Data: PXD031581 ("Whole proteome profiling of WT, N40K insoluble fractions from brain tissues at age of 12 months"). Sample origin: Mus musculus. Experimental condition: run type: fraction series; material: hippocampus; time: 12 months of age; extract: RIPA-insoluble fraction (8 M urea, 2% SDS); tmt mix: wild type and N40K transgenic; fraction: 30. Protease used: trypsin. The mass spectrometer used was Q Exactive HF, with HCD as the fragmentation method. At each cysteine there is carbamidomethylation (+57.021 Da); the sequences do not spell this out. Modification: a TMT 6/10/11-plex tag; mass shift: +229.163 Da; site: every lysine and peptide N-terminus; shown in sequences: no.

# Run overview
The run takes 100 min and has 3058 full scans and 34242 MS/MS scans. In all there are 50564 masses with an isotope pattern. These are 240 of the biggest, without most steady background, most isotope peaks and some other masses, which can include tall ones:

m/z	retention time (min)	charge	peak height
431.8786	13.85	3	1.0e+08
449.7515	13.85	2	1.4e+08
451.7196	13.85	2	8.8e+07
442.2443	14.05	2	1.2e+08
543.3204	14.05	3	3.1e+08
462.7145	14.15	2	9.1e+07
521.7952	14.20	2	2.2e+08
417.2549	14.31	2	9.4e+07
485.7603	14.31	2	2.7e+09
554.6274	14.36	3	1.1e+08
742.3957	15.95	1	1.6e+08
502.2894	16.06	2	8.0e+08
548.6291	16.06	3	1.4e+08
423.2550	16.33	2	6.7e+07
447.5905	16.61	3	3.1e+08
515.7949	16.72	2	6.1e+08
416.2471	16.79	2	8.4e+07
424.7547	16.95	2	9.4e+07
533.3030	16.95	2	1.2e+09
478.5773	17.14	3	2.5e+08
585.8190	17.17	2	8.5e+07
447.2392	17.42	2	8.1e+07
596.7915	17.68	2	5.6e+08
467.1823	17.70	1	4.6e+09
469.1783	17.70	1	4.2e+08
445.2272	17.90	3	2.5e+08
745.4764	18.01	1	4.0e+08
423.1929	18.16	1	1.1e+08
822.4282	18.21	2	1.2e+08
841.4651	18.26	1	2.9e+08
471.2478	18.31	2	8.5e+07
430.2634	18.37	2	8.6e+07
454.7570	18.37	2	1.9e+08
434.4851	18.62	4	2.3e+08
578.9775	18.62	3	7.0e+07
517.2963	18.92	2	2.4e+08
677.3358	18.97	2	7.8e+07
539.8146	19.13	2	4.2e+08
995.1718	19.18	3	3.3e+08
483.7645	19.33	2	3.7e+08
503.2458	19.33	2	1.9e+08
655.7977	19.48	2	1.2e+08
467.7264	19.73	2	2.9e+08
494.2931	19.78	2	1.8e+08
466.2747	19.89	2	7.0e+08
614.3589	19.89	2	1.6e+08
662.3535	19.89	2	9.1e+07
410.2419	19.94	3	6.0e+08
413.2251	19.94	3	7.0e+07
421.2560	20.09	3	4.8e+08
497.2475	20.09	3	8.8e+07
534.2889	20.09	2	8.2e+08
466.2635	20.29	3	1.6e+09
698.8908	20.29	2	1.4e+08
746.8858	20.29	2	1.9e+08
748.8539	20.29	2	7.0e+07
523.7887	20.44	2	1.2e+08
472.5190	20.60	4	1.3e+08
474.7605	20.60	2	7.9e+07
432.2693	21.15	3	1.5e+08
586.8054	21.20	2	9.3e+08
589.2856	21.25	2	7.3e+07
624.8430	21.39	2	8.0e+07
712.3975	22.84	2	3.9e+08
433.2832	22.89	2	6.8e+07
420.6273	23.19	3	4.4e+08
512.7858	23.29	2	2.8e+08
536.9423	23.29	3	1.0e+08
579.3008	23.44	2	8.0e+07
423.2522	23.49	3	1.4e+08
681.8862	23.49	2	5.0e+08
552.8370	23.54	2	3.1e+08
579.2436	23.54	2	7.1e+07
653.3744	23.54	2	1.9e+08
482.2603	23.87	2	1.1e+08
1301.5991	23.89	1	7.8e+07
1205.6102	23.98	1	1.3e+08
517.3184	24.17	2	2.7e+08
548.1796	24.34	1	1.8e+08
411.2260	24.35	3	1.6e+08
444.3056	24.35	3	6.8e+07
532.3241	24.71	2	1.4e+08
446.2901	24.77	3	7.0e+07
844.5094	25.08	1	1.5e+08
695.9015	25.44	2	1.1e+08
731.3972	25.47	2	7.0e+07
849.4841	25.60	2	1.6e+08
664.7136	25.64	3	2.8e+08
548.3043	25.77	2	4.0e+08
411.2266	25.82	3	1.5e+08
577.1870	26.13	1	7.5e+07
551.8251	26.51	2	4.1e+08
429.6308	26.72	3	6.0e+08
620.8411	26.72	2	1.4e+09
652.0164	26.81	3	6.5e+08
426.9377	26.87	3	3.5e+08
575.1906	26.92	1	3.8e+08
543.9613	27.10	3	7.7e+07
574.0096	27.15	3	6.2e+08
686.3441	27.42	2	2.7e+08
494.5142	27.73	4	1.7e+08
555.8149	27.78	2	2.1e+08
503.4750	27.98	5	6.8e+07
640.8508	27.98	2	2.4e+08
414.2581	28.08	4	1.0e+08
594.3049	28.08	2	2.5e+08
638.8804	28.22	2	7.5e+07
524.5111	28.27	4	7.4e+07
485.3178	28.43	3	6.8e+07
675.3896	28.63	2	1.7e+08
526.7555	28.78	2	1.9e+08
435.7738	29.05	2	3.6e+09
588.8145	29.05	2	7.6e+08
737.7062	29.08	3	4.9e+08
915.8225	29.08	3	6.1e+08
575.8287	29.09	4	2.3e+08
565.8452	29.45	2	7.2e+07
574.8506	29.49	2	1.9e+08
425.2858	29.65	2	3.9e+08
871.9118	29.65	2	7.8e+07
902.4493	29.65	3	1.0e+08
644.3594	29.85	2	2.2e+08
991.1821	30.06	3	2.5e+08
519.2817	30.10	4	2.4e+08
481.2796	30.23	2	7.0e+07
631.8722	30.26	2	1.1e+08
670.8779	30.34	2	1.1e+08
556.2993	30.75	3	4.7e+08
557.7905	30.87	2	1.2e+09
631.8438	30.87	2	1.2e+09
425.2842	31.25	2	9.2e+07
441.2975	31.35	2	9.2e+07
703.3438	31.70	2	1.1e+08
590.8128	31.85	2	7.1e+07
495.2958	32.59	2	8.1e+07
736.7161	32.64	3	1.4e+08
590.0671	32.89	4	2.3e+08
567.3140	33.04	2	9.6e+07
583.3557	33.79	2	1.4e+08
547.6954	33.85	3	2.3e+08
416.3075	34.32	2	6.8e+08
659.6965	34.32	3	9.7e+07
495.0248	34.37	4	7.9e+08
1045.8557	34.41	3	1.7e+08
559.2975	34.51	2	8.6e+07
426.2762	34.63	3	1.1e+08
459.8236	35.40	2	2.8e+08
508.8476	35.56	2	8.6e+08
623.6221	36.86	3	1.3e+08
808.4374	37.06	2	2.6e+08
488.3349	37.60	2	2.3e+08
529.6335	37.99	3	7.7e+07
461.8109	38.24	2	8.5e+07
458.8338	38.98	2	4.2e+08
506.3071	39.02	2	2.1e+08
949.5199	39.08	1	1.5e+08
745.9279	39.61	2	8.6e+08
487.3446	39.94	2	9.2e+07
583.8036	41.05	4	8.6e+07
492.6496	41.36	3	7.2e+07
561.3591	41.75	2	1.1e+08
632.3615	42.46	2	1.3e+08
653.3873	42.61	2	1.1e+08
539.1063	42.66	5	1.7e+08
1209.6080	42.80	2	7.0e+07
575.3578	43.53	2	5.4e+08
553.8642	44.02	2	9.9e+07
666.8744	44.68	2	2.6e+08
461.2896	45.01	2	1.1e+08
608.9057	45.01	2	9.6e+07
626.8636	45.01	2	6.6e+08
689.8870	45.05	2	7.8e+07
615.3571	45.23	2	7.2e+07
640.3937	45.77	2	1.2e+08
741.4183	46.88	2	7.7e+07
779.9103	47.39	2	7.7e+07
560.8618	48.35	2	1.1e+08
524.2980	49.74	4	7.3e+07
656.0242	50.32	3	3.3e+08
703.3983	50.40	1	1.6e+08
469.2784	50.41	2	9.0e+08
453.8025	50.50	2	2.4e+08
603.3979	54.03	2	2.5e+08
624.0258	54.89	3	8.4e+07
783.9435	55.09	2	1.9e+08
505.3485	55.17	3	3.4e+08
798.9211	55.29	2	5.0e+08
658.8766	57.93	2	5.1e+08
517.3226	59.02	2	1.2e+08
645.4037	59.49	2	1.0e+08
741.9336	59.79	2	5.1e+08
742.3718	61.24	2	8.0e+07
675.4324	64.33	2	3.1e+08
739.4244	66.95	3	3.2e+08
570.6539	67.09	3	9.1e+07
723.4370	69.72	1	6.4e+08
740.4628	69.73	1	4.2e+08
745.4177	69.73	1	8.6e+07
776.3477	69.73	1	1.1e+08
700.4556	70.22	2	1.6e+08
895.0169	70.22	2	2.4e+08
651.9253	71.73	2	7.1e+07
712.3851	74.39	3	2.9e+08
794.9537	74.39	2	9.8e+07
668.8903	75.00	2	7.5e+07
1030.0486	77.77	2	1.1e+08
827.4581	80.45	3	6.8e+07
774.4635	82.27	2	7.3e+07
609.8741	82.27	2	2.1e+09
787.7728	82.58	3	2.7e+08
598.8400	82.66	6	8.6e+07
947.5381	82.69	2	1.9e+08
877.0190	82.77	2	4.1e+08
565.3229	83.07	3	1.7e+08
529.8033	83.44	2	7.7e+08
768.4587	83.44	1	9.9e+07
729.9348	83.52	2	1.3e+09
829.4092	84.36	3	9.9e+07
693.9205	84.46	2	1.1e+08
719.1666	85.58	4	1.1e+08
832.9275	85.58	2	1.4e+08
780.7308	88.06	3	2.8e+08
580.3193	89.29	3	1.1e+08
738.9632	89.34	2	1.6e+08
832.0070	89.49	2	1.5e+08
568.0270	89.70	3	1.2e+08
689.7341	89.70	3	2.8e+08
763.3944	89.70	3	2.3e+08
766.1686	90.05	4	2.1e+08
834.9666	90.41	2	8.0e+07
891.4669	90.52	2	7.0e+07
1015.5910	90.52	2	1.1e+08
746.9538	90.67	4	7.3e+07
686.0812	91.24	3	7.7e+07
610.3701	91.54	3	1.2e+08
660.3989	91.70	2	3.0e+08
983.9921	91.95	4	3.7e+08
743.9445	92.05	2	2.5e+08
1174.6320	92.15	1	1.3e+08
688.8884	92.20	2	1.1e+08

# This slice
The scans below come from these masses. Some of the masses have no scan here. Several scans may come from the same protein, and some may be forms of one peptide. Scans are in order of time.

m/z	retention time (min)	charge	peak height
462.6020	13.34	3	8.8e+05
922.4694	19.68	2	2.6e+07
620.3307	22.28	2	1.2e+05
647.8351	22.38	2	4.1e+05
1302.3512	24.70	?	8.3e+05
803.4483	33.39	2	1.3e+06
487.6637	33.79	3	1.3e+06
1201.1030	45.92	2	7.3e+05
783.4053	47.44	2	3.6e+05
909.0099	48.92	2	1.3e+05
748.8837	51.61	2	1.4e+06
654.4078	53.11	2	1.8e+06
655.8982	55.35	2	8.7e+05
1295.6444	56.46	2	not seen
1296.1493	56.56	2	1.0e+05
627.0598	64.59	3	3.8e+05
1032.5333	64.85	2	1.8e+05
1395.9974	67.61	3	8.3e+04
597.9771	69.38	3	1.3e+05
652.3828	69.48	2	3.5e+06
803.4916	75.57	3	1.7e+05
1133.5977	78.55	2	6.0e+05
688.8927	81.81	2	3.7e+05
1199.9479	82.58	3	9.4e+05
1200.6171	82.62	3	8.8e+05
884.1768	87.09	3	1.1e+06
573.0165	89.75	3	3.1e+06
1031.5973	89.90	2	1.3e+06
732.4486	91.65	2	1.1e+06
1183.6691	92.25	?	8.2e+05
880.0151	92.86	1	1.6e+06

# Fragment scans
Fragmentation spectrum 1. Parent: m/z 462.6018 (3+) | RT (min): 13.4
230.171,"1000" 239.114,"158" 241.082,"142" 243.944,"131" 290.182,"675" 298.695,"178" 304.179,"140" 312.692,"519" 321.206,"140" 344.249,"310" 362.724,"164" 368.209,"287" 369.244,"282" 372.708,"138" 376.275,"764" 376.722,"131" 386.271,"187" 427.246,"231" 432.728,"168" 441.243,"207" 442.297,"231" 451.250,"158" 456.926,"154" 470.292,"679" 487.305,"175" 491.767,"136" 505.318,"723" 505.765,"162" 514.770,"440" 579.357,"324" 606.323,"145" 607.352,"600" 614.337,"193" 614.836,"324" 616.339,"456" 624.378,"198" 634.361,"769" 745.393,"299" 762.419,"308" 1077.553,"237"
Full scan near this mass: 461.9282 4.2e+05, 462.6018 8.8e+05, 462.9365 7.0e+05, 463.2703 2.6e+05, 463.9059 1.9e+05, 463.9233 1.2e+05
Proposed peptides:
1. RTHQEEK (99%)
Source protein: Septin-11 (Septin11, Q8C1B7)
Interpreted peaks: 230.171 (cleaved tag), 634.361 (y3), 376.275 (y1), 505.318 (y2), 470.292 (b2-NH3), 607.352 (b3-NH3), 312.692 (b3^2+), 762.419 (y4), 745.393 (y4-NH3), 368.209 (b4-NH3^2+), 441.243 (b5^2+), 624.378 (b3), 386.271 (b1), 487.305 (y2-H2O), 432.728 (b5-NH3^2+), 505.765 (b6^2+), 239.114 (int(TH)), 456.926 (p-NH3^3+), 304.179 (b3-NH3^2+), 372.708 (y4-H2O^2+), 376.722 (b4^2+)

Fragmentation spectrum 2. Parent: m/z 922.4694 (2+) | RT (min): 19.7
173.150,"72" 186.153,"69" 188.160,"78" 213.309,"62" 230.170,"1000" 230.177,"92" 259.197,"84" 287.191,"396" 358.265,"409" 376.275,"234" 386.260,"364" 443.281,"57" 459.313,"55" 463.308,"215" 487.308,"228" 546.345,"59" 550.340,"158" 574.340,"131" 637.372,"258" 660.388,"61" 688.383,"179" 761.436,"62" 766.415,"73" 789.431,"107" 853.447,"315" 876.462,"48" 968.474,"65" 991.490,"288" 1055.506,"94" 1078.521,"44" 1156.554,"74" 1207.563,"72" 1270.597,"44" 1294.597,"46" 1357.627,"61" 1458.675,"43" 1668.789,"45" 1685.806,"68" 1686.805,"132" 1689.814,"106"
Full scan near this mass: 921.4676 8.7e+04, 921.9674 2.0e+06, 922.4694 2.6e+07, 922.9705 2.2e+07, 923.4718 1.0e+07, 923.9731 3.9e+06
Proposed peptides:
1. GVTSNTSDSESSSK (99%)
Source protein: Disks large homolog 3 (Dlg3, P70175)
Interpreted peaks: 230.170 (cleaved tag), 358.265 (a2), 287.191 (b1), 386.260 (b2), 853.447 (y6), 991.490 (b8), 637.372 (y4), 376.275 (y1), 487.308 (b3), 463.308 (y2), 688.383 (b5), 550.340 (y3), 574.340 (b4), 789.431 (b6), 1055.506 (y8), 259.197 (a1), 1156.554 (y9), 766.415 (y5), 1207.563 (b10), 968.474 (y7), 761.436 (a6), 1357.627 (y11), 660.388 (a5), 546.345 (a4), 459.313 (a3), 876.462 (b7), 1294.597 (b11), 1078.521 (b9), 1270.597 (y10), 1458.675 (y12)

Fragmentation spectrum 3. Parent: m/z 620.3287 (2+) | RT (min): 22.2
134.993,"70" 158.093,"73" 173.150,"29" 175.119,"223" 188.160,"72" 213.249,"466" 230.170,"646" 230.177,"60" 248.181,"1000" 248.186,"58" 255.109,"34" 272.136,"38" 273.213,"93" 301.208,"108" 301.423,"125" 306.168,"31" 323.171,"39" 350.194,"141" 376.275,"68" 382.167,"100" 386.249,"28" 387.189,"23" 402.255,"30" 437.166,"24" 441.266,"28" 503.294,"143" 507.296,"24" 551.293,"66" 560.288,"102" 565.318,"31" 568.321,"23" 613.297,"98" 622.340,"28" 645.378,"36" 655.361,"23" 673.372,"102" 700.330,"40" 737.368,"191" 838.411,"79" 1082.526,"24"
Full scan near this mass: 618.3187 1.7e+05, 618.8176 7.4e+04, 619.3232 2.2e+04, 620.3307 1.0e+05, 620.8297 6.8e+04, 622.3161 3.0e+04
Proposed peptides:
1. ATYGDTINR (99%)
Source protein: Sorting nexin-13 (Snx13, Q6PHS6)
Interpreted peaks: 230.170 (cleaved tag), 175.119 (y1), 737.368 (b5), 503.294 (y4), 301.208 (b1), 273.213 (a1), 838.411 (b6), 158.093 (y1-NH3), 272.136 (y2-NH3), 565.318 (b3), 402.255 (b2), 622.340 (b4), 437.166 (int(TYGD)), 387.189 (int(GDTI))

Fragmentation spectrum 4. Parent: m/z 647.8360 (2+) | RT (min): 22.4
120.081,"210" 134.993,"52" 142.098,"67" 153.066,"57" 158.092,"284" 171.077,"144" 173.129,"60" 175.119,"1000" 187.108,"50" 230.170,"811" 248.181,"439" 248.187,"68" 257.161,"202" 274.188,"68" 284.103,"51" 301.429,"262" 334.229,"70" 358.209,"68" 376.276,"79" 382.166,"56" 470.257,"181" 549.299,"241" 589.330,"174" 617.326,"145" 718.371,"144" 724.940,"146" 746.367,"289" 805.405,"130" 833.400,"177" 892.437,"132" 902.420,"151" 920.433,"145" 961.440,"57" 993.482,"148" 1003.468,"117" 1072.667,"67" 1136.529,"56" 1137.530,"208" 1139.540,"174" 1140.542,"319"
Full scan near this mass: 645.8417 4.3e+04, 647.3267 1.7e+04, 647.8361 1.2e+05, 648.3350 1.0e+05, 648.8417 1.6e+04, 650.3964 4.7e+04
Proposed peptides:
1. SH(ox)FESSTVR (75%)
Source protein: Band 4.1-like protein 3 (Epb41l3, Q9WV92), if the peptide is right
Interpreted peaks: 175.119 (y1), 230.170 (cleaved tag), 746.367 (b4), 158.092 (y1-NH3), 549.299 (y5), 120.081 (imm F), 257.161 (y2-NH3), 470.257 (b2), 833.400 (b5), 589.330 (a3), 902.420 (b6-H2O), 617.326 (b3), 920.433 (b6), 718.371 (a4), 892.437 (a6), 805.405 (a5), 1003.468 (b7-H2O), 274.188 (y2), 358.209 (y3-NH3), 961.440 (y8-NH3)

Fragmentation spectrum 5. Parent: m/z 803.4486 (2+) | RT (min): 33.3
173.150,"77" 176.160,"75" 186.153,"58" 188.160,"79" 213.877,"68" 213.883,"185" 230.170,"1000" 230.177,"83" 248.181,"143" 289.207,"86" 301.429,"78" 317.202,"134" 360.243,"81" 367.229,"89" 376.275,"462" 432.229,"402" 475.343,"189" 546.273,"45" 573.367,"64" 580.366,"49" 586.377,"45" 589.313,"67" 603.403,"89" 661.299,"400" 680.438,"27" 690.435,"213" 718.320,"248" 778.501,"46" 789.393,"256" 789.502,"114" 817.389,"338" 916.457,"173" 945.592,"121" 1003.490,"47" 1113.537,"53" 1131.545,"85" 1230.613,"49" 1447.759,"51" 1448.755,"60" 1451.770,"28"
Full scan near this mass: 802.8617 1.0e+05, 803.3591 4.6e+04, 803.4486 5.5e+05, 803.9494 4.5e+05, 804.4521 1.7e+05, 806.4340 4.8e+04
Proposed peptides:
1. METEPVSQVK (35%)
Interpreted peaks: 230.170 (cleaved tag), 376.275 (y1), 817.389 (b5), 789.393 (a5), 690.435 (y4), 475.343 (y2), 916.457 (b6), 789.502 (y5), 603.403 (y3), 1131.545 (b8), 1113.537 (b8-H2O), 1230.613 (b9), 1003.490 (b7), 586.377 (y3-NH3)

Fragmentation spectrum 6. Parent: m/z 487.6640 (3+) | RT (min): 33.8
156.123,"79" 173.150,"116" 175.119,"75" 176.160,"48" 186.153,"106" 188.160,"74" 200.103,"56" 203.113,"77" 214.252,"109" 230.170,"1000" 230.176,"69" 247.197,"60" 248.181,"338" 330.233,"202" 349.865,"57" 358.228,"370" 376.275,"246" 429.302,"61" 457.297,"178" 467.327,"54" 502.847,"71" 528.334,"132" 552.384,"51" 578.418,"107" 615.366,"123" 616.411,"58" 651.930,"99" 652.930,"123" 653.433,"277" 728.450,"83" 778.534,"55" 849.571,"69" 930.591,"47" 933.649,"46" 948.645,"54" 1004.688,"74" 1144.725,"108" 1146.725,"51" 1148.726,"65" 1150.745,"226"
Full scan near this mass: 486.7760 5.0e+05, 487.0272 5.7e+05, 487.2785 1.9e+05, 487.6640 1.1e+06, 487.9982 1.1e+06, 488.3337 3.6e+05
Proposed peptides:
1. IANSLKK (30%)
2. INASLKK (25%)
3. AVQISKK (5%)
Source protein: GTPase IMAP family member 8 (Gimap8, Q75N62), if the peptide is right
Interpreted peaks under the best match: 230.170 (cleaved tag), 376.275 (y1), 528.334 (b3), 615.366 (b4), 728.450 (b5), 467.327 (y4^2+), 933.649 (y4)

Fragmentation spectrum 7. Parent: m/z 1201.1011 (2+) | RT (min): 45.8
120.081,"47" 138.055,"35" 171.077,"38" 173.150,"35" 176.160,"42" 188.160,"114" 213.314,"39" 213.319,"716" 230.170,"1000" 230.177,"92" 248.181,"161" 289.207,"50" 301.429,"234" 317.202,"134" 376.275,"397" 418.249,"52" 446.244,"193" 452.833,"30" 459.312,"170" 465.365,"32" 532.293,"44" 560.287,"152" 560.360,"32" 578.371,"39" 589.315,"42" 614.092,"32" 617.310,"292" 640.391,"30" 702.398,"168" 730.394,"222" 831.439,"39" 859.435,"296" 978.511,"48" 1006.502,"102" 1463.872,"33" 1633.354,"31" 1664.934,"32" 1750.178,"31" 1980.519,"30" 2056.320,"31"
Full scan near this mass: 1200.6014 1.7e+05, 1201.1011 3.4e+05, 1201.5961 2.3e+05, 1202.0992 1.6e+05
Proposed peptides: unknown

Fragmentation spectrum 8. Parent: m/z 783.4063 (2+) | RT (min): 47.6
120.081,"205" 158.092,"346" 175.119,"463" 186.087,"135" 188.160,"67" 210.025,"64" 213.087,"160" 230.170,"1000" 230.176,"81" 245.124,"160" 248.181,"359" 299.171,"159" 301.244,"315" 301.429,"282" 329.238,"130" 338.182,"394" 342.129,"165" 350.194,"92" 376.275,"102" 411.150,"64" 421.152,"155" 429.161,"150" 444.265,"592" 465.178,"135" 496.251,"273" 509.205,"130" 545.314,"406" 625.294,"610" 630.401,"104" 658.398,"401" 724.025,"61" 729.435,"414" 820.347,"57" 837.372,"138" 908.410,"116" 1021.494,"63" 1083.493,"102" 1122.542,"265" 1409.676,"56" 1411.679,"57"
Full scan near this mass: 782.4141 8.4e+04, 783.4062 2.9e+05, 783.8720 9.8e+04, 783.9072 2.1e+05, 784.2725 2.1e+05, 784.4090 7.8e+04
Proposed peptides:
1. VDTIAPDESFSR (99%)
Source protein: Ephrin type-B receptor 3 (Ephb3, P54754)
Interpreted peaks: 230.170 (cleaved tag), 625.294 (y5), 444.265 (b2), 175.119 (y1), 729.435 (b5), 545.314 (b3), 658.398 (b4), 158.092 (y1-NH3), 301.244 (a1), 496.251 (y4), 1122.542 (y10), 120.081 (imm F), 342.129 (int(PDE)), 245.124 (y2-NH3), 213.087 (int(PD)), 429.161 (int(PDES)), 837.372 (y7), 329.238 (b1), 908.410 (y8), 630.401 (a4), 1021.494 (y9), 820.347 (y7-NH3)

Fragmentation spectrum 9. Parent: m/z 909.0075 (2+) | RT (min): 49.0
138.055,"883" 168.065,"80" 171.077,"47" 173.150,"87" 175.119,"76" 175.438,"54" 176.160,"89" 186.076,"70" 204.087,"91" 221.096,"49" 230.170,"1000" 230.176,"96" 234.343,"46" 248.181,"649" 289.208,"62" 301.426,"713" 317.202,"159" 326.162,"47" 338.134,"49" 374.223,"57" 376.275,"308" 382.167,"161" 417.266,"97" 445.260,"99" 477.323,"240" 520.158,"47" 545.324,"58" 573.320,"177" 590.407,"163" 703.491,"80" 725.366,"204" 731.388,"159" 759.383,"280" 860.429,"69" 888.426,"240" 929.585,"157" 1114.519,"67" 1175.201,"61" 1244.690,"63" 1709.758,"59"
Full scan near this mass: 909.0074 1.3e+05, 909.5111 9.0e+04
Proposed peptides:
1. SGAQGEEPELLTK (99%)
Source protein: G-protein coupled receptor 68 (Gpr68, Q8BFQ3)
Interpreted peaks: 230.170 (cleaved tag), 376.275 (y1), 759.383 (b6), 477.323 (y2), 888.426 (b7), 573.320 (b4), 590.407 (y3), 317.202 (b1), 731.388 (a6), 929.585 (y6), 445.260 (b3), 417.266 (a3), 703.491 (y4), 860.429 (a7), 1114.519 (b9), 1244.690 (y9), 289.208 (a1), 545.324 (a4), 374.223 (b2)

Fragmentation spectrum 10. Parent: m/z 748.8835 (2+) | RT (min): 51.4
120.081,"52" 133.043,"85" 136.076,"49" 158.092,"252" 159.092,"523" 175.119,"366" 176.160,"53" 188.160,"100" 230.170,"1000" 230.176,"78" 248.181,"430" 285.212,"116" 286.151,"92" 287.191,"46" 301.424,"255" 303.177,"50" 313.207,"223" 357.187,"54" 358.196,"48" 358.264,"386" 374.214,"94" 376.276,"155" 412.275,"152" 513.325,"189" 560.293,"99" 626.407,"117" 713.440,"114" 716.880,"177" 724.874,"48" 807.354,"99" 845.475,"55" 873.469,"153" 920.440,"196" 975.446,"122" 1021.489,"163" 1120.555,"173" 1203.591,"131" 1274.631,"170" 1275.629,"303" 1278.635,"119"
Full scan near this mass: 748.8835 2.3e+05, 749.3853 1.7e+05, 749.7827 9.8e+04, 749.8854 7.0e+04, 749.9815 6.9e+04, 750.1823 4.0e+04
Proposed peptides:
1. M(ox)VTISCWAGAR (99%)
Source protein: Intercellular adhesion molecule 5 (Icam5, Q60625)
Interpreted peaks: 230.170 (cleaved tag), 159.092 (imm W), 175.119 (y1), 158.092 (y1-NH3), 920.440 (y8), 513.325 (b3-CH4SO), 716.880 (p-CH4SO^2+), 1120.555 (y10), 1021.489 (y9), 873.469 (b6-CH4SO), 412.275 (b2-CH4SO), 626.407 (b4-CH4SO), 713.440 (b5-CH4SO), 560.293 (y5), 807.354 (y7), 374.214 (y4), 286.151 (y3-NH3), 133.043 (imm C(cam)), 357.187 (y4-NH3), 303.177 (y3)

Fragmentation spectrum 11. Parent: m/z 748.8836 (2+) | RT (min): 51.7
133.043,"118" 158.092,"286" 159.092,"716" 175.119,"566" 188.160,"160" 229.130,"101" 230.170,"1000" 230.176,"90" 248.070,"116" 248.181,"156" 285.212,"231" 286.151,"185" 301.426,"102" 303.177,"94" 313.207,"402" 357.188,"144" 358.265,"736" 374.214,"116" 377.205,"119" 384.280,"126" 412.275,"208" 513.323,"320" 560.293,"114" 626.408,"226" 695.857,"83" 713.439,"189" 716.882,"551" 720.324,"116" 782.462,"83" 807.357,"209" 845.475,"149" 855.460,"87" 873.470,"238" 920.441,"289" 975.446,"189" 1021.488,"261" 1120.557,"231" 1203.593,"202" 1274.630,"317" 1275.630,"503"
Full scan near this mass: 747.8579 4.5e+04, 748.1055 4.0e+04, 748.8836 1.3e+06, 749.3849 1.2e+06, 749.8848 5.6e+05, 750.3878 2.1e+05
Same precursor as scan 10 and at about the same time. Shared peaks include scan 10's y1, y3, y4, y5, y7, y8, y9 and y10.
Proposed peptides:
1. M(ox)VTISCWAGAR (99%)
Source protein: Intercellular adhesion molecule 5 (Icam5, Q60625)
Interpreted peaks: 230.170 (cleaved tag), 159.092 (imm W), 175.119 (y1), 716.882 (p-CH4SO^2+), 513.323 (b3-CH4SO), 920.441 (y8), 158.092 (y1-NH3), 1021.488 (y9), 873.470 (b6-CH4SO), 1120.557 (y10), 626.408 (b4-CH4SO), 807.357 (y7), 412.275 (b2-CH4SO), 713.439 (b5-CH4SO), 286.151 (y3-NH3), 357.188 (y4-NH3), 377.205 (b1), 133.043 (imm C(cam)), 720.324 (y6), 374.214 (y4), 560.293 (y5), 229.130 (y2-NH3), 303.177 (y3)

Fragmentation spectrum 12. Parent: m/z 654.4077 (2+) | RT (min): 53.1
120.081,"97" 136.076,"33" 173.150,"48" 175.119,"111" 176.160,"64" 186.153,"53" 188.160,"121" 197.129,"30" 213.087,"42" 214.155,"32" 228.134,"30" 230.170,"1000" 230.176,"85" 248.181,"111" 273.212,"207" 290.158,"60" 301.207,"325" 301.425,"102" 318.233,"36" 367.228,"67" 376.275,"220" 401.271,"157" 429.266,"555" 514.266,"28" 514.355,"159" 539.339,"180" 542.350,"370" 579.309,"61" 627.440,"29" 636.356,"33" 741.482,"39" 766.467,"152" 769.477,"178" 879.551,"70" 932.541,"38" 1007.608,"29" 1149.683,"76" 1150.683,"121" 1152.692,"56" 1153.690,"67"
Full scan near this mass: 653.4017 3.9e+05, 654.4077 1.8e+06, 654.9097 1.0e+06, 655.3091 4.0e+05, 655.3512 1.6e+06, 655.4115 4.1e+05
Proposed peptides:
1. AQLLNYK (98%)
Source protein: Glutamyl aminopeptidase (Enpep, P16406)
Interpreted peaks: 230.170 (cleaved tag), 429.266 (b2), 542.350 (b3), 301.207 (b1), 376.275 (y1), 273.212 (a1), 539.339 (y2), 769.477 (b5), 514.355 (a3), 401.271 (a2), 766.467 (y4), 879.551 (y5), 741.482 (a5), 932.541 (b6), 636.356 (y3-NH3), 136.076 (imm Y), 228.134 (int(LN)), 1007.608 (y6)

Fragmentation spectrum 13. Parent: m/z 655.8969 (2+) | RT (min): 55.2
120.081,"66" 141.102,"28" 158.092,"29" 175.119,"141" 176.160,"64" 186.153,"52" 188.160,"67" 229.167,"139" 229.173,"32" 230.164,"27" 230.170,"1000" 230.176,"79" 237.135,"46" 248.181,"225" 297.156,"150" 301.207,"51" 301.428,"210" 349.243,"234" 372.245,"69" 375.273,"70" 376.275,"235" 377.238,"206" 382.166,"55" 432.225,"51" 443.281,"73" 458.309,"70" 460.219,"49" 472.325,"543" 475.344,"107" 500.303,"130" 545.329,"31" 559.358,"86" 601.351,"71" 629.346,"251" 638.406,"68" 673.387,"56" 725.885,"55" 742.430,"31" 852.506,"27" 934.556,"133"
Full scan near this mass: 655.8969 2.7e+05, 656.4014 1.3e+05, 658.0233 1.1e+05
Proposed peptides:
1. FPAQYVK (99%)
Source protein: Superkiller complex protein 2 (Skic2, Q6NZR5)
Interpreted peaks: 230.170 (cleaved tag), 376.275 (y1), 349.243 (a1), 377.238 (b1), 297.156 (int(PAQ)), 934.556 (y6), 475.344 (y2), 638.406 (y3), 120.081 (imm F), 673.387 (b4), 460.219 (int(PAQY)), 545.329 (b3)

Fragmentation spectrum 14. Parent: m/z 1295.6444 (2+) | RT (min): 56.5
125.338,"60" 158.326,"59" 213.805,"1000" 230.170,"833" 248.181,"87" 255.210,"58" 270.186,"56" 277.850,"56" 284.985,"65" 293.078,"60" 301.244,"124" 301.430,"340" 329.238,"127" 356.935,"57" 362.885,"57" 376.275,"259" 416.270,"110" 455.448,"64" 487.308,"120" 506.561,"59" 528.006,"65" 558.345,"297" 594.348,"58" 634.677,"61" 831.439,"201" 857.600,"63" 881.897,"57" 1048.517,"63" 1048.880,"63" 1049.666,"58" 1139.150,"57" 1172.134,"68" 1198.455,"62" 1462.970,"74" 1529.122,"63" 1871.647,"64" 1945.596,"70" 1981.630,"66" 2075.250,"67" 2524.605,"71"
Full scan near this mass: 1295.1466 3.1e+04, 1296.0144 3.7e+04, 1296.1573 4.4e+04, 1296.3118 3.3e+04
Proposed peptides:
1. VSAAASDESVAGDSGVYEASMK with an M+1 precursor (90%)
Source protein: Protein WWC2 (Wwc2, Q6NXJ0)
Interpreted peaks: 230.170 (cleaved tag), 558.345 (b4), 376.275 (y1), 831.439 (b7), 329.238 (b1), 301.244 (a1), 487.308 (b3), 416.270 (b2), 594.348 (y3)

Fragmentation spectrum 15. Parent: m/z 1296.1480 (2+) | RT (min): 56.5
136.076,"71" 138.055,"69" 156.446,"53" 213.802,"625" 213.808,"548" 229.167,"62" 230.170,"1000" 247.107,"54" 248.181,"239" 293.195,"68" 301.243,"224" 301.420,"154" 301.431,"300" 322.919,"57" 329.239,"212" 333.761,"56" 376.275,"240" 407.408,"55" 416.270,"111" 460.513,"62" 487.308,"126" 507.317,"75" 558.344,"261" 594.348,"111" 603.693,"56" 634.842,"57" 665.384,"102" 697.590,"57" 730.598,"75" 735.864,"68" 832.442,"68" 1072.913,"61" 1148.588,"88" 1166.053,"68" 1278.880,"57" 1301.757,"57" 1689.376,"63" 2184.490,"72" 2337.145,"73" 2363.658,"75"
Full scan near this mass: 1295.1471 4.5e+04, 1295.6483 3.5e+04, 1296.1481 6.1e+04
Proposed peptides:
1. VSAAASDESVAGDSGVYEASMK with an M+2 precursor (90%)
Source protein: Protein WWC2 (Wwc2, Q6NXJ0)
Interpreted peaks: 230.170 (cleaved tag), 558.344 (b4), 376.275 (y1), 301.243 (a1), 329.239 (b1), 487.308 (b3), 594.348 (y3), 416.270 (b2), 665.384 (y4), 507.317 (y2), 136.076 (imm Y)

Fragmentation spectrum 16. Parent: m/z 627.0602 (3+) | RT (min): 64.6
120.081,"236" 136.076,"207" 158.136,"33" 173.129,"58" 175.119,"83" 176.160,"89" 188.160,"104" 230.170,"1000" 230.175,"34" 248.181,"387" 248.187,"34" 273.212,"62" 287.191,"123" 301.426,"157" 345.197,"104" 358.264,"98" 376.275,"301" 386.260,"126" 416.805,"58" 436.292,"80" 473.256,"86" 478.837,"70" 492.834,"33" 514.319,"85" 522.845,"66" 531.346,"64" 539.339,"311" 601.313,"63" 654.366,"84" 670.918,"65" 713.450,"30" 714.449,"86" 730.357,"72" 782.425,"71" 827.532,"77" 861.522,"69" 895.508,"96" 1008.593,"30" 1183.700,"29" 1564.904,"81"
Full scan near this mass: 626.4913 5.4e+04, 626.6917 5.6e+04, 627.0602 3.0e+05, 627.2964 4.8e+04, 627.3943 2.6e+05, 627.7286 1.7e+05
Proposed peptides:
1. GVQKILQDYK (99%)
Source protein: ATP synthase F(1) complex catalytic subunit beta, mitochondrial (Atp5f1b, P56480)
Interpreted peaks: 230.170 (cleaved tag), 539.339 (y2), 376.275 (y1), 136.076 (imm Y), 386.260 (b2), 287.191 (b1), 358.264 (a2), 895.508 (y5), 514.319 (b3), 654.366 (y3), 436.292 (b4^2+), 782.425 (y4), 670.918 (b8^2+), 492.834 (b5^2+), 1008.593 (y6)

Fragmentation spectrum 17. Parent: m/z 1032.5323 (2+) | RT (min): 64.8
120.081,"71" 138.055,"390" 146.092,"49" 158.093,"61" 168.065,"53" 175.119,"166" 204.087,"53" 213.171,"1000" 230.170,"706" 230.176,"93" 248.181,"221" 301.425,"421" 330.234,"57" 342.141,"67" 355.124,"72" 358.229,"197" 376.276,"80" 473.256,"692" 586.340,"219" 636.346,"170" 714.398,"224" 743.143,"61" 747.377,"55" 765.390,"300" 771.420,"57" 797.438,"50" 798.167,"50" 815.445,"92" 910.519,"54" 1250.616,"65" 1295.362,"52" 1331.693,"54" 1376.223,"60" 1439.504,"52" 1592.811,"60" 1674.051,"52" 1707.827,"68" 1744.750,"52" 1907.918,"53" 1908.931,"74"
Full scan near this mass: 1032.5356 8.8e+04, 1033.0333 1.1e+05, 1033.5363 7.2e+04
Proposed peptides:
1. QDLQTLQQDEFLNSR (99%)
Source protein: Aftiphilin (Aftph, Q80WT5)
Interpreted peaks: 230.170 (cleaved tag), 473.256 (b2), 765.390 (y6), 714.398 (b4), 586.340 (b3), 358.229 (b1), 636.346 (y5), 175.119 (y1), 815.445 (b5), 120.081 (imm F), 158.093 (y1-NH3), 330.234 (a1), 747.377 (y6-H2O), 910.519 (b6-H2O), 797.438 (b5-H2O)

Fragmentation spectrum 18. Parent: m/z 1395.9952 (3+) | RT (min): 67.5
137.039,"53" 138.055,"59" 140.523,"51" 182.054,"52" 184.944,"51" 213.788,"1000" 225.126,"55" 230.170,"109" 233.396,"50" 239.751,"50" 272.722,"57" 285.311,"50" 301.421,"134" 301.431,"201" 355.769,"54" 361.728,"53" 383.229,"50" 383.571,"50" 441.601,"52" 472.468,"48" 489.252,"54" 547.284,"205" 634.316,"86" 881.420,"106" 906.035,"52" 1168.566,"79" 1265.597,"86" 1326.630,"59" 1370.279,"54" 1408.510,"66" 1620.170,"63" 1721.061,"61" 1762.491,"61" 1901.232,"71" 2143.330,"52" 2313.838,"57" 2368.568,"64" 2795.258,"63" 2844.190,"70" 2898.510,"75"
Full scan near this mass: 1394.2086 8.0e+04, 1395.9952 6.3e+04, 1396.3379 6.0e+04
Proposed peptides:
1. SGDTYQSLSSSSTATGTTVIECTQVQGSSESLASPSTSR with an M+2 precursor (55%)
Source protein: NHS-like protein 2 (Nhsl2, B1AXH1), if the peptide is right
Interpreted peaks: 547.284 (y5), 230.170 (cleaved tag), 881.420 (b6), 634.316 (y6), 1265.597 (y13), 1168.566 (b9), 489.252 (b3)

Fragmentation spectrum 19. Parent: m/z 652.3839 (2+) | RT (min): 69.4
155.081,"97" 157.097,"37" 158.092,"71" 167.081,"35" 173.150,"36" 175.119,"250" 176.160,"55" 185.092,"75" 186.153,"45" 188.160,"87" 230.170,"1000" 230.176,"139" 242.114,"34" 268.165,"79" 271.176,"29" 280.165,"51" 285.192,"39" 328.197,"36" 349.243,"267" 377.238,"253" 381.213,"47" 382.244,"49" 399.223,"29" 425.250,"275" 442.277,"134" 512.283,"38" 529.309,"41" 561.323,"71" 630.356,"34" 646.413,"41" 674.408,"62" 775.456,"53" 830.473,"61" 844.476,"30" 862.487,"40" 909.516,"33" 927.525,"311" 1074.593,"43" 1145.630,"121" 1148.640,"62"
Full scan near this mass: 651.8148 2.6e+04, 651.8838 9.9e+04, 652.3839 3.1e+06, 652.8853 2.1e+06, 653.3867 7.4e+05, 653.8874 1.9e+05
Proposed peptides:
1. FPSLTSPGLR (99%)
Source protein: NHS-like protein 2 (Nhsl2, B1AXH1)
Interpreted peaks: 230.170 (cleaved tag), 927.525 (y9), 425.250 (y4-NH3), 349.243 (a1), 377.238 (b1), 175.119 (y1), 442.277 (y4), 155.081 (int(PG)), 268.165 (int(PGL)), 185.092 (int(PS)), 158.092 (y1-NH3), 561.323 (b3), 674.408 (b4), 830.473 (y8), 775.456 (b5), 646.413 (a4), 529.309 (y5), 862.487 (b6), 512.283 (y5-NH3), 157.097 (int(PS-CO)), 328.197 (y3-NH3), 167.081 (int(PS-H2O)), 242.114 (int(SPG)), 630.356 (y6), 909.516 (y9-H2O), 844.476 (b6-H2O), 399.223 (int(PSLT)), 271.176 (y2-NH3)

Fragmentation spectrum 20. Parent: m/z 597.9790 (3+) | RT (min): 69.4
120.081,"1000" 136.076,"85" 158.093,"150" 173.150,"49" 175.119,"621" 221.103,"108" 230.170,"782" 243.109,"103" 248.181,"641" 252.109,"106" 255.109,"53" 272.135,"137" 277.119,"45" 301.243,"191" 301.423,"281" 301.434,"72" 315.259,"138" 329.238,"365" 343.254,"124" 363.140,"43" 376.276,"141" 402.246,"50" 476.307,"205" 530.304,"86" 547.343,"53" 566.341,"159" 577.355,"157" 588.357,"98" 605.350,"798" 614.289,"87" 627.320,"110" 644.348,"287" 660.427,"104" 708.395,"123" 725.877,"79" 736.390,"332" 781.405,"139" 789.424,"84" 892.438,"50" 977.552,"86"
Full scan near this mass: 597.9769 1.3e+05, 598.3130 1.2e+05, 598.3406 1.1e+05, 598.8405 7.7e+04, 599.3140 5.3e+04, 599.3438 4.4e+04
Proposed peptides:
1. VFEMFQHNQLNR (99%)
Source protein: Sorting nexin-13 (Snx13, Q6PHS6)
Interpreted peaks: 120.081 (imm F), 605.350 (b3), 230.170 (cleaved tag), 175.119 (y1), 329.238 (b1), 736.390 (b4), 644.348 (y5), 476.307 (b2), 301.243 (a1), 577.355 (a3), 158.093 (y1-NH3), 781.405 (y6), 272.135 (y2-NH3), 708.395 (a4), 627.320 (y5-NH3), 252.109 (int(HN)), 243.109 (int(NQ)), 530.304 (y4), 402.246 (y3), 892.438 (y7-NH3), 277.119 (int(FE))

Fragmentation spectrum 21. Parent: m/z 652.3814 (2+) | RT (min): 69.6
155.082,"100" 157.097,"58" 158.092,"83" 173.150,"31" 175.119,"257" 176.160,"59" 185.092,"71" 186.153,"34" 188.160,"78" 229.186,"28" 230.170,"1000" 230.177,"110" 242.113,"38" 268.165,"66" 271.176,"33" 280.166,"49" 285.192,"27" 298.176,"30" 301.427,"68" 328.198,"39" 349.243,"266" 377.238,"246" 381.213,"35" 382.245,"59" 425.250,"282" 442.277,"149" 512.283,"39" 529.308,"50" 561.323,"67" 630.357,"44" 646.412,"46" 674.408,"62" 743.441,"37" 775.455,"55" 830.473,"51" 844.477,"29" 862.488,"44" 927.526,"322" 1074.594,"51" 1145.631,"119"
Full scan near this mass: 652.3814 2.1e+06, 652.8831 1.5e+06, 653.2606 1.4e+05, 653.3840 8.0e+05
Same precursor as scan 19 and at about the same time. The peaks in common include scan 19's b5, b6, y1, y4, y5, y6, y8 and y9.
Proposed peptides:
1. FPSLTSPGLR (99%)
Source protein: NHS-like protein 2 (Nhsl2, B1AXH1)
Interpreted peaks: 230.170 (cleaved tag), 927.526 (y9), 425.250 (y4-NH3), 349.243 (a1), 175.119 (y1), 377.238 (b1), 442.277 (y4), 155.082 (int(PG)), 158.092 (y1-NH3), 185.092 (int(PS)), 561.323 (b3), 268.165 (int(PGL)), 674.408 (b4), 157.097 (int(PS-CO)), 775.455 (b5), 830.473 (y8), 529.308 (y5), 280.166 (int(PSL-H2O)), 646.412 (a4), 862.488 (b6), 630.357 (y6), 512.283 (y5-NH3), 328.198 (y3-NH3), 242.113 (int(SPG)), 743.441 (y7), 271.176 (y2-NH3), 298.176 (int(PSL)), 844.477 (b6-H2O)

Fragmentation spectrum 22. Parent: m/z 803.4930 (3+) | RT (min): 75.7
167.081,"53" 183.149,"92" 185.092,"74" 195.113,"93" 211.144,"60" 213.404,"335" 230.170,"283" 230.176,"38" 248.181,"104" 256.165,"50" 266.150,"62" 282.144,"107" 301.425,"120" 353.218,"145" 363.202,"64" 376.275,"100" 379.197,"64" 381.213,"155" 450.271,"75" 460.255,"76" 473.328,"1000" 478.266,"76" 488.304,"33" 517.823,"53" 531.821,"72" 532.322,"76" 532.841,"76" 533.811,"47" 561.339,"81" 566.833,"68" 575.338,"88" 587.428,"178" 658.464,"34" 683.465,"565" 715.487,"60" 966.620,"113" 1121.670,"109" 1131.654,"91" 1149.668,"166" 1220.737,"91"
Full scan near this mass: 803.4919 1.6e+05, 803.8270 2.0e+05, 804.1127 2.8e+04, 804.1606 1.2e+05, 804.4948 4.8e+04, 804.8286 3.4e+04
Proposed peptides:
1. KAGPYSSVPPPSVPLPK (99%)
Source protein: Nucleolar and coiled-body phosphoprotein 1 (Nolc1, E9Q5C9)
Interpreted peaks: 473.328 (y2), 683.465 (y4), 230.170 (cleaved tag), 587.428 (b1), 1149.668 (b7), 381.213 (int(SVPP)), 966.620 (y7), 1121.670 (a7), 282.144 (int(PPS)), 376.275 (y1), 195.113 (int(PP)), 183.149 (int(PL-CO)), 1131.654 (b7-H2O), 575.338 (b7^2+), 532.322 (b6^2+ M+1), 478.266 (int(PPPSV)), 185.092 (int(PS)), 531.821 (b6^2+), 379.197 (int(PPPS)), 715.487 (b3), 211.144 (int(PL)), 167.081 (int(PS-H2O)), 658.464 (b2), 488.304 (b5^2+)

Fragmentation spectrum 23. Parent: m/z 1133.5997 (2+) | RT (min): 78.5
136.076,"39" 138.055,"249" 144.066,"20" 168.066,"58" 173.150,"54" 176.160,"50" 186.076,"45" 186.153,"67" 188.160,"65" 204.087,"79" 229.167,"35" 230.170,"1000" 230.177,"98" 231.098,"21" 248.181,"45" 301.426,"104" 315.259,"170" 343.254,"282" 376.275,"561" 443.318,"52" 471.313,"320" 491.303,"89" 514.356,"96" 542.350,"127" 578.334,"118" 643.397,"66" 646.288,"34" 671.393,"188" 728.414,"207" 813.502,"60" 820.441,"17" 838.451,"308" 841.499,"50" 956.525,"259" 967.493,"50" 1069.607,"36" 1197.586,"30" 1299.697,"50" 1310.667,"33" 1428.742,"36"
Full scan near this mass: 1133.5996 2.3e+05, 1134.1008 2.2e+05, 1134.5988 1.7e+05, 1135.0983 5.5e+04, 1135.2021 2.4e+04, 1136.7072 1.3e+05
Proposed peptides:
1. LQAEGIDLTEEPYSDK (99%)
Source protein: SAM and SH3 domain-containing protein 1 (Sash1, P59808)
Interpreted peaks: 230.170 (cleaved tag), 376.275 (y1), 471.313 (b2), 838.451 (y5), 343.254 (b1), 956.525 (b7), 728.414 (b5), 671.393 (b4), 315.259 (a1), 542.350 (b3), 578.334 (y3), 514.356 (a3), 491.303 (y2), 643.397 (a4), 813.502 (a6), 443.318 (a2), 1299.697 (b10), 967.493 (y6), 841.499 (b6), 136.076 (imm Y), 1069.607 (b8), 1428.742 (b11), 1310.667 (y9), 1197.586 (y8), 231.098 (int(TE)), 820.441 (y5-H2O)

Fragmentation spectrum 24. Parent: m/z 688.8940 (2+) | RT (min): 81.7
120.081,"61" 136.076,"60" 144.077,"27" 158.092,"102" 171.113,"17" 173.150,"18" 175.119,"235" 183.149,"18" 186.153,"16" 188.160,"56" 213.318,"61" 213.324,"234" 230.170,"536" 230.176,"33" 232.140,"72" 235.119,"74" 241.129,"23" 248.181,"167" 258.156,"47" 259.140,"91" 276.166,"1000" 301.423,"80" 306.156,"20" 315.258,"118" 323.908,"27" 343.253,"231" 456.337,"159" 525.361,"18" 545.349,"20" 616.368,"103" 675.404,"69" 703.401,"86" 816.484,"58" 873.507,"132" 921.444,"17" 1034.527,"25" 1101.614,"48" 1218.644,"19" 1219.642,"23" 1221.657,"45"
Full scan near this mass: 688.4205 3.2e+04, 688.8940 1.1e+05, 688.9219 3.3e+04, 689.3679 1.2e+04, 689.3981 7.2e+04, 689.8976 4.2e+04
Proposed peptides:
1. LLCSLGIDTR (99%)
Source protein: Aftiphilin (Aftph, Q80WT5)
Interpreted peaks: 276.166 (y2), 230.170 (cleaved tag), 175.119 (y1), 343.253 (b1), 456.337 (b2), 873.507 (b6), 315.258 (a1), 616.368 (b3), 158.092 (y1-NH3), 259.140 (y2-NH3), 703.401 (b4), 675.404 (a4), 816.484 (b5), 1101.614 (b8), 258.156 (y2-H2O), 1034.527 (y9), 921.444 (y8), 171.113 (int(LG))

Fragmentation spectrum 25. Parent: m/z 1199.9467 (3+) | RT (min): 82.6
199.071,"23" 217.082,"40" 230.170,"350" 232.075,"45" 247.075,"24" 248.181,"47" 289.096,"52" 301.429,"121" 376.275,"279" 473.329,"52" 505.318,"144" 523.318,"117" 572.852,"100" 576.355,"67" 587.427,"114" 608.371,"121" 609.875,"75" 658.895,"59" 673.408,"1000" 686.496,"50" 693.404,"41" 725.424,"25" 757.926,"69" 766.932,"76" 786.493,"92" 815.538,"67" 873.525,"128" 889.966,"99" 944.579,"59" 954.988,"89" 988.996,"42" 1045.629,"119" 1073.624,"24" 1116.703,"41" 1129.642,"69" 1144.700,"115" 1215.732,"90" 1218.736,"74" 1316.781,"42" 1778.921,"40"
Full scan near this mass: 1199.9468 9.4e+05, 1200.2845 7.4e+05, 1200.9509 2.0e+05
Proposed peptides:
1. KVEETVATSEMDESLECAGAQSLPAEK with an M+1 precursor (98%)
Source protein: A-kinase anchor protein 12 (Akap12, Q9WTQ5)
Interpreted peaks: 673.408 (y4), 230.170 (cleaved tag), 376.275 (y1), 505.318 (y2), 873.525 (y6), 608.371 (b7^2+), 1045.629 (b5), 523.318 (b5^2+), 1144.700 (b6), 587.427 (b1), 572.852 (b6^2+), 889.966 (b12^2+), 786.493 (y5), 1215.732 (b7), 766.932 (b10^2+), 1129.642 (y9), 757.926 (b10-H2O^2+), 815.538 (b3), 576.355 (y3), 658.895 (b8^2+), 944.579 (b4), 289.096 (int(CAG)), 686.496 (b2), 232.075 (int(CA)), 1316.781 (b8), 988.996 (b14-H2O^2+), 693.404 (b9-H2O^2+), 1116.703 (a6), 217.082 (int(SE)), 1778.921 (b12), 247.075 (int(MD)), 199.071 (int(SE-H2O))

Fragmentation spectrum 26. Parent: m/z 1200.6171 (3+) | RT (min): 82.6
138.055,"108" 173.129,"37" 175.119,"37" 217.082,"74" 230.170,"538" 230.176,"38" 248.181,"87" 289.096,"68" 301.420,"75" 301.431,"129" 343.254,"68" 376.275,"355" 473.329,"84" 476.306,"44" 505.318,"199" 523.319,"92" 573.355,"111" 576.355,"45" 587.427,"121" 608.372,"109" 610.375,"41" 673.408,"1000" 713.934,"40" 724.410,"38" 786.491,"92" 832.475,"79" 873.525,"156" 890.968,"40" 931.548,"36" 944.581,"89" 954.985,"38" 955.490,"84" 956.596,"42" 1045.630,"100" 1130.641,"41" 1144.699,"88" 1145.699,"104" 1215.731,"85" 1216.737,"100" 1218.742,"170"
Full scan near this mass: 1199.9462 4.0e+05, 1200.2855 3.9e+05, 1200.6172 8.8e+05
Proposed peptides:
1. KVEETVATSEMDESLECAGAQSLPAEK with an M+3 precursor (70%)
2. KVEETVATSEMDESLECAGAQ(deam)SLPAEK with an M+2 precursor (20%)
The 1 Da shift has two readings: isotope or deamidation.
Source protein: A-kinase anchor protein 12 (Akap12, Q9WTQ5)
Interpreted peaks under the best match: 673.408 (y4), 230.170 (cleaved tag), 376.275 (y1), 505.318 (y2), 873.525 (y6), 587.427 (b1), 608.372 (b7^2+), 1145.699 (b6 M+1), 1216.737 (b7 M+1), 1045.630 (b5), 786.491 (y5), 523.319 (b5^2+), 944.581 (b4), 1144.699 (b6), 1215.731 (b7), 217.082 (int(SE)), 289.096 (int(CAG)), 576.355 (y3)

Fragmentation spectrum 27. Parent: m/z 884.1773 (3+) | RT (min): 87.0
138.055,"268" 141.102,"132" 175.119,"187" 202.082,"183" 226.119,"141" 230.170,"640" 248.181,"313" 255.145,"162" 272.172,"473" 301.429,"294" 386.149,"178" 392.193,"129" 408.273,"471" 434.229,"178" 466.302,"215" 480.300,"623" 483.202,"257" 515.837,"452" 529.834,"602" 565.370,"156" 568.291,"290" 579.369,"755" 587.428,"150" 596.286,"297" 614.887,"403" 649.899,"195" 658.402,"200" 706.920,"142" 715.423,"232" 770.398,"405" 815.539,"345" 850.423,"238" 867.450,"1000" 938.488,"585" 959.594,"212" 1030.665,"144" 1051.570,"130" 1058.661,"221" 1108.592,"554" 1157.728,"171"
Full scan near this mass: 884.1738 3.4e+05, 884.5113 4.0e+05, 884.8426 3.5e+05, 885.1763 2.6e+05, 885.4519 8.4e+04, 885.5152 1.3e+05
Proposed peptides:
1. KLDGSVVASNLGIAPPQCIPR (99%)
Source protein: SAM and SH3 domain-containing protein 1 (Sash1, P59808)
Interpreted peaks: 867.450 (y7), 579.369 (b7^2+), 230.170 (cleaved tag), 480.300 (b5^2+), 529.834 (b6^2+), 938.488 (y8), 1108.592 (y10), 272.172 (y2), 408.273 (b3^2+), 770.398 (y6), 614.887 (b8^2+), 815.539 (b3), 596.286 (int(PPQCI)), 483.202 (int(PPQC)), 850.423 (y7-NH3), 715.423 (b10^2+), 1058.661 (b6), 959.594 (b5), 658.402 (b9^2+), 175.119 (y1), 202.082 (int(SN)), 434.229 (y7^2+), 386.149 (int(PQC)), 1157.728 (b7), 255.145 (y2-NH3), 587.428 (b1), 1030.665 (a6), 226.119 (int(PQ)), 1051.570 (y9)

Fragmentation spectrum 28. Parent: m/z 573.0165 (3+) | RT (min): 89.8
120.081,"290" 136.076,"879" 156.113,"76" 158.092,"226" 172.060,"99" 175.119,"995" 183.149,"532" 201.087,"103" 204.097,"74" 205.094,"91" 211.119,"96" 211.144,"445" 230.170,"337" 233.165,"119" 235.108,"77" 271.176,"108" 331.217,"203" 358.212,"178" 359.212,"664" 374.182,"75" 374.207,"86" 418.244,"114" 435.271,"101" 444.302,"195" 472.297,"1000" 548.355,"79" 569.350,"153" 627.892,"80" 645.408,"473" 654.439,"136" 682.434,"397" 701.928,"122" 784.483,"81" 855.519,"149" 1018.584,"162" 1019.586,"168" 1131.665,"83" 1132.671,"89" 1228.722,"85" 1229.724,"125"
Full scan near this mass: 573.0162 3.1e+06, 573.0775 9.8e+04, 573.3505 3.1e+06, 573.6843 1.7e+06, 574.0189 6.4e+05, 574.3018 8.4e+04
Proposed peptides:
1. ELPLYARPIFLR (99%)
Source protein: Long-chain fatty acid transport protein 4 (Slc27a4, Q91VE0)
Interpreted peaks: 472.297 (b2), 175.119 (y1), 136.076 (imm Y), 359.212 (b1), 183.149 (int(LP-CO)), 645.408 (y5), 211.144 (int(LP)), 682.434 (b4), 230.170 (cleaved tag), 120.081 (imm F), 158.092 (y1-NH3), 331.217 (a1), 444.302 (a2), 358.212 (int(PIF)), 1019.586 (y8-NH3 M+1), 1018.584 (y8-NH3), 569.350 (b3), 855.519 (y7-NH3), 654.439 (a4), 1229.724 (y10-NH3 M+1), 418.244 (y3-NH3), 271.176 (y2-NH3), 435.271 (y3), 1132.671 (y9-NH3 M+1), 374.207 (int(PLY)), 1228.722 (y10-NH3), 1131.665 (y9-NH3), 784.483 (y6-NH3), 548.355 (y4), 235.108 (int(YA))

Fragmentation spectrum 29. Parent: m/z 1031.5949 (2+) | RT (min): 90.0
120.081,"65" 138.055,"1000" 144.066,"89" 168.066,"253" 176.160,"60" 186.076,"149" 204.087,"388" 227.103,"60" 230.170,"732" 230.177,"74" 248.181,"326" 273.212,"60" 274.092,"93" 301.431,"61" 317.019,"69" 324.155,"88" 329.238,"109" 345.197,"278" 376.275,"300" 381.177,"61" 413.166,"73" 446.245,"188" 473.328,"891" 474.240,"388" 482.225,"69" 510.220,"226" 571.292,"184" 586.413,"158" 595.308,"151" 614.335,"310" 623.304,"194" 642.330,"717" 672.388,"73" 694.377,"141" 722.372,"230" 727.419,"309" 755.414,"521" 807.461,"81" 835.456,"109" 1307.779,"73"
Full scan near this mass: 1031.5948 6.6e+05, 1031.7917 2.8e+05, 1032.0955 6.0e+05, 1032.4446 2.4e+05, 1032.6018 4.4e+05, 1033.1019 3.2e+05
Proposed peptides:
1. DEPALPPEGELVLPK (99%)
Source protein: NHS-like protein 2 (Nhsl2, B1AXH1)
Interpreted peaks: 473.328 (y2), 230.170 (cleaved tag), 642.330 (b4), 755.414 (b5), 474.240 (b2), 614.335 (a4), 727.419 (a5), 376.275 (y1), 345.197 (b1), 510.220 (int(PPEGE)), 623.304 (int(PPEGEL)), 446.245 (a2), 571.292 (b3), 586.413 (y3), 324.155 (int(PPE)), 413.166 (int(PEGE)), 1307.779 (y10), 381.177 (int(PPEG))

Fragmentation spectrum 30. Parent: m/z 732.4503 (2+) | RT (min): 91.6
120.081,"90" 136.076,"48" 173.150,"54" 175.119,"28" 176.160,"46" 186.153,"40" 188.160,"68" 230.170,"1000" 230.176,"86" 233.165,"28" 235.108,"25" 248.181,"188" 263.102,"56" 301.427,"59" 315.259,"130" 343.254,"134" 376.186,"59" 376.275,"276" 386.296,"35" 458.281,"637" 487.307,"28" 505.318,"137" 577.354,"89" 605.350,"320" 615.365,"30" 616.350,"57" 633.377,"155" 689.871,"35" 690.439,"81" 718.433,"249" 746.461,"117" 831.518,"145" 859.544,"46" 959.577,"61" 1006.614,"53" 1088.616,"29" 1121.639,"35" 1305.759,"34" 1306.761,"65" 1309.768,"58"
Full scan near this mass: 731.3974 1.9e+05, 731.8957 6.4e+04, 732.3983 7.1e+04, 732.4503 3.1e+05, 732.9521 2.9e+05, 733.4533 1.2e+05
Proposed peptides:
1. LDFLLQEK (99%)
Source protein: Protein WWC2 (Wwc2, Q6NXJ0)
Interpreted peaks: 230.170 (cleaved tag), 458.281 (b2), 605.350 (b3), 376.275 (y1), 718.433 (b4), 633.377 (y3), 831.518 (b5), 505.318 (y2), 343.254 (b1), 315.259 (a1), 746.461 (y4), 120.081 (imm F), 577.354 (a3), 690.439 (a4), 959.577 (b6), 376.186 (int(DFL)), 616.350 (y3-NH3), 263.102 (int(DF)), 1006.614 (y6), 859.544 (y5), 1121.639 (y7), 615.365 (y3-H2O), 1088.616 (b7), 487.307 (y2-H2O), 235.108 (int(DF-CO))

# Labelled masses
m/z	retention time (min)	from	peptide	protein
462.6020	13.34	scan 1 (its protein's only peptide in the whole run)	RTHQEEK	Septin11 (rests on one peptide)
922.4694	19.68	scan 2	GVTSNTSDSESSSK	Dlg3
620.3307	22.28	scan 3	ATYGDTINR	Snx13
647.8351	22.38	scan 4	SH(ox)FESSTVR (uncertain)	Epb41l3, if the peptide is right
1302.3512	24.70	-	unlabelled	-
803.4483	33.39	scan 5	METEPVSQVK (only a guess)	-
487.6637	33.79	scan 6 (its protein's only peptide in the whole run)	IANSLKK (only a guess)	Gimap8, if the peptide is right (rests on one peptide)
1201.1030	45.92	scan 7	unlabelled	-
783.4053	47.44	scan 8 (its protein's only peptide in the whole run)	VDTIAPDESFSR	Ephb3 (rests on one peptide)
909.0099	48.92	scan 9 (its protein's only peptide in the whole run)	SGAQGEEPELLTK	Gpr68 (rests on one peptide)
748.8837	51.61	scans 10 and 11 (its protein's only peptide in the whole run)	M(ox)VTISCWAGAR	Icam5 (rests on one peptide)
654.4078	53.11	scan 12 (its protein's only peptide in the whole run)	AQLLNYK	Enpep (rests on one peptide)
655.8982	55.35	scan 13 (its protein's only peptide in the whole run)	FPAQYVK	Skic2 (rests on one peptide)
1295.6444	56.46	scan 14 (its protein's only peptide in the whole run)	VSAAASDESVAGDSGVYEASMK with an M+1 precursor	Wwc2 (rests on one peptide)
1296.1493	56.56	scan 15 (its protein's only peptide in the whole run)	VSAAASDESVAGDSGVYEASMK with an M+2 precursor	Wwc2 (rests on one peptide)
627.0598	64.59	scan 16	GVQKILQDYK	Atp5f1b
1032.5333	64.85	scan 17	QDLQTLQQDEFLNSR	Aftph
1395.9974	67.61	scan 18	SGDTYQSLSSSSTATGTTVIECTQVQGSSESLASPSTSR with an M+2 precursor (uncertain)	Nhsl2, if the peptide is right
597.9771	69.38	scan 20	VFEMFQHNQLNR	Snx13
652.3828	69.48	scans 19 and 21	FPSLTSPGLR	Nhsl2
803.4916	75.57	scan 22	KAGPYSSVPPPSVPLPK	Nolc1
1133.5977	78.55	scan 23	LQAEGIDLTEEPYSDK	Sash1
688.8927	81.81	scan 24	LLCSLGIDTR	Aftph
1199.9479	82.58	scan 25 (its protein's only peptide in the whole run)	KVEETVATSEMDESLECAGAQSLPAEK with an M+1 precursor	Akap12 (rests on one peptide)
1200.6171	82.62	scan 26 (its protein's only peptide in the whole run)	KVEETVATSEMDESLECAGAQSLPAEK with an M+3 precursor (uncertain)	Akap12 (rests on one peptide)
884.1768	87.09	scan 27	KLDGSVVASNLGIAPPQCIPR	Sash1
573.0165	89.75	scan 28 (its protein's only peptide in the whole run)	ELPLYARPIFLR	Slc27a4 (rests on one peptide)
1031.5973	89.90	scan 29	DEPALPPEGELVLPK	Nhsl2
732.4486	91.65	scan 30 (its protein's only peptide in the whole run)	LDFLLQEK	Wwc2 (rests on one peptide)
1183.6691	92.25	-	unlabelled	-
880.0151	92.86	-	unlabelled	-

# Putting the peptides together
- Scans 3 and 20: 2 peptides of Sorting nexin-13 (Snx13, Q6PHS6). These scans cover residues 807-815 and 894-905 of its 957 residues.
- Scans 14, 15 and 30: 2 peptides of Protein WWC2 (Wwc2, Q6NXJ0). These scans cover residues 486-493 and 657-678 of its 1187 residues.
- Scans 17 and 24: 2 peptides of Aftiphilin (Aftph, Q80WT5). These scans cover residues 315-329 and 723-732 of its 931 residues.
- Scans 19, 21 and 29: 2 peptides of NHS-like protein 2 (Nhsl2, B1AXH1). These scans cover residues 336-345 and 579-593 of its 1219 residues. Scan 18 may belong here too.
- Scans 23 and 27: 2 peptides of SAM and SH3 domain-containing protein 1 (Sash1, P59808). These scans cover residues 901-921 and 1084-1099 of its 1230 residues.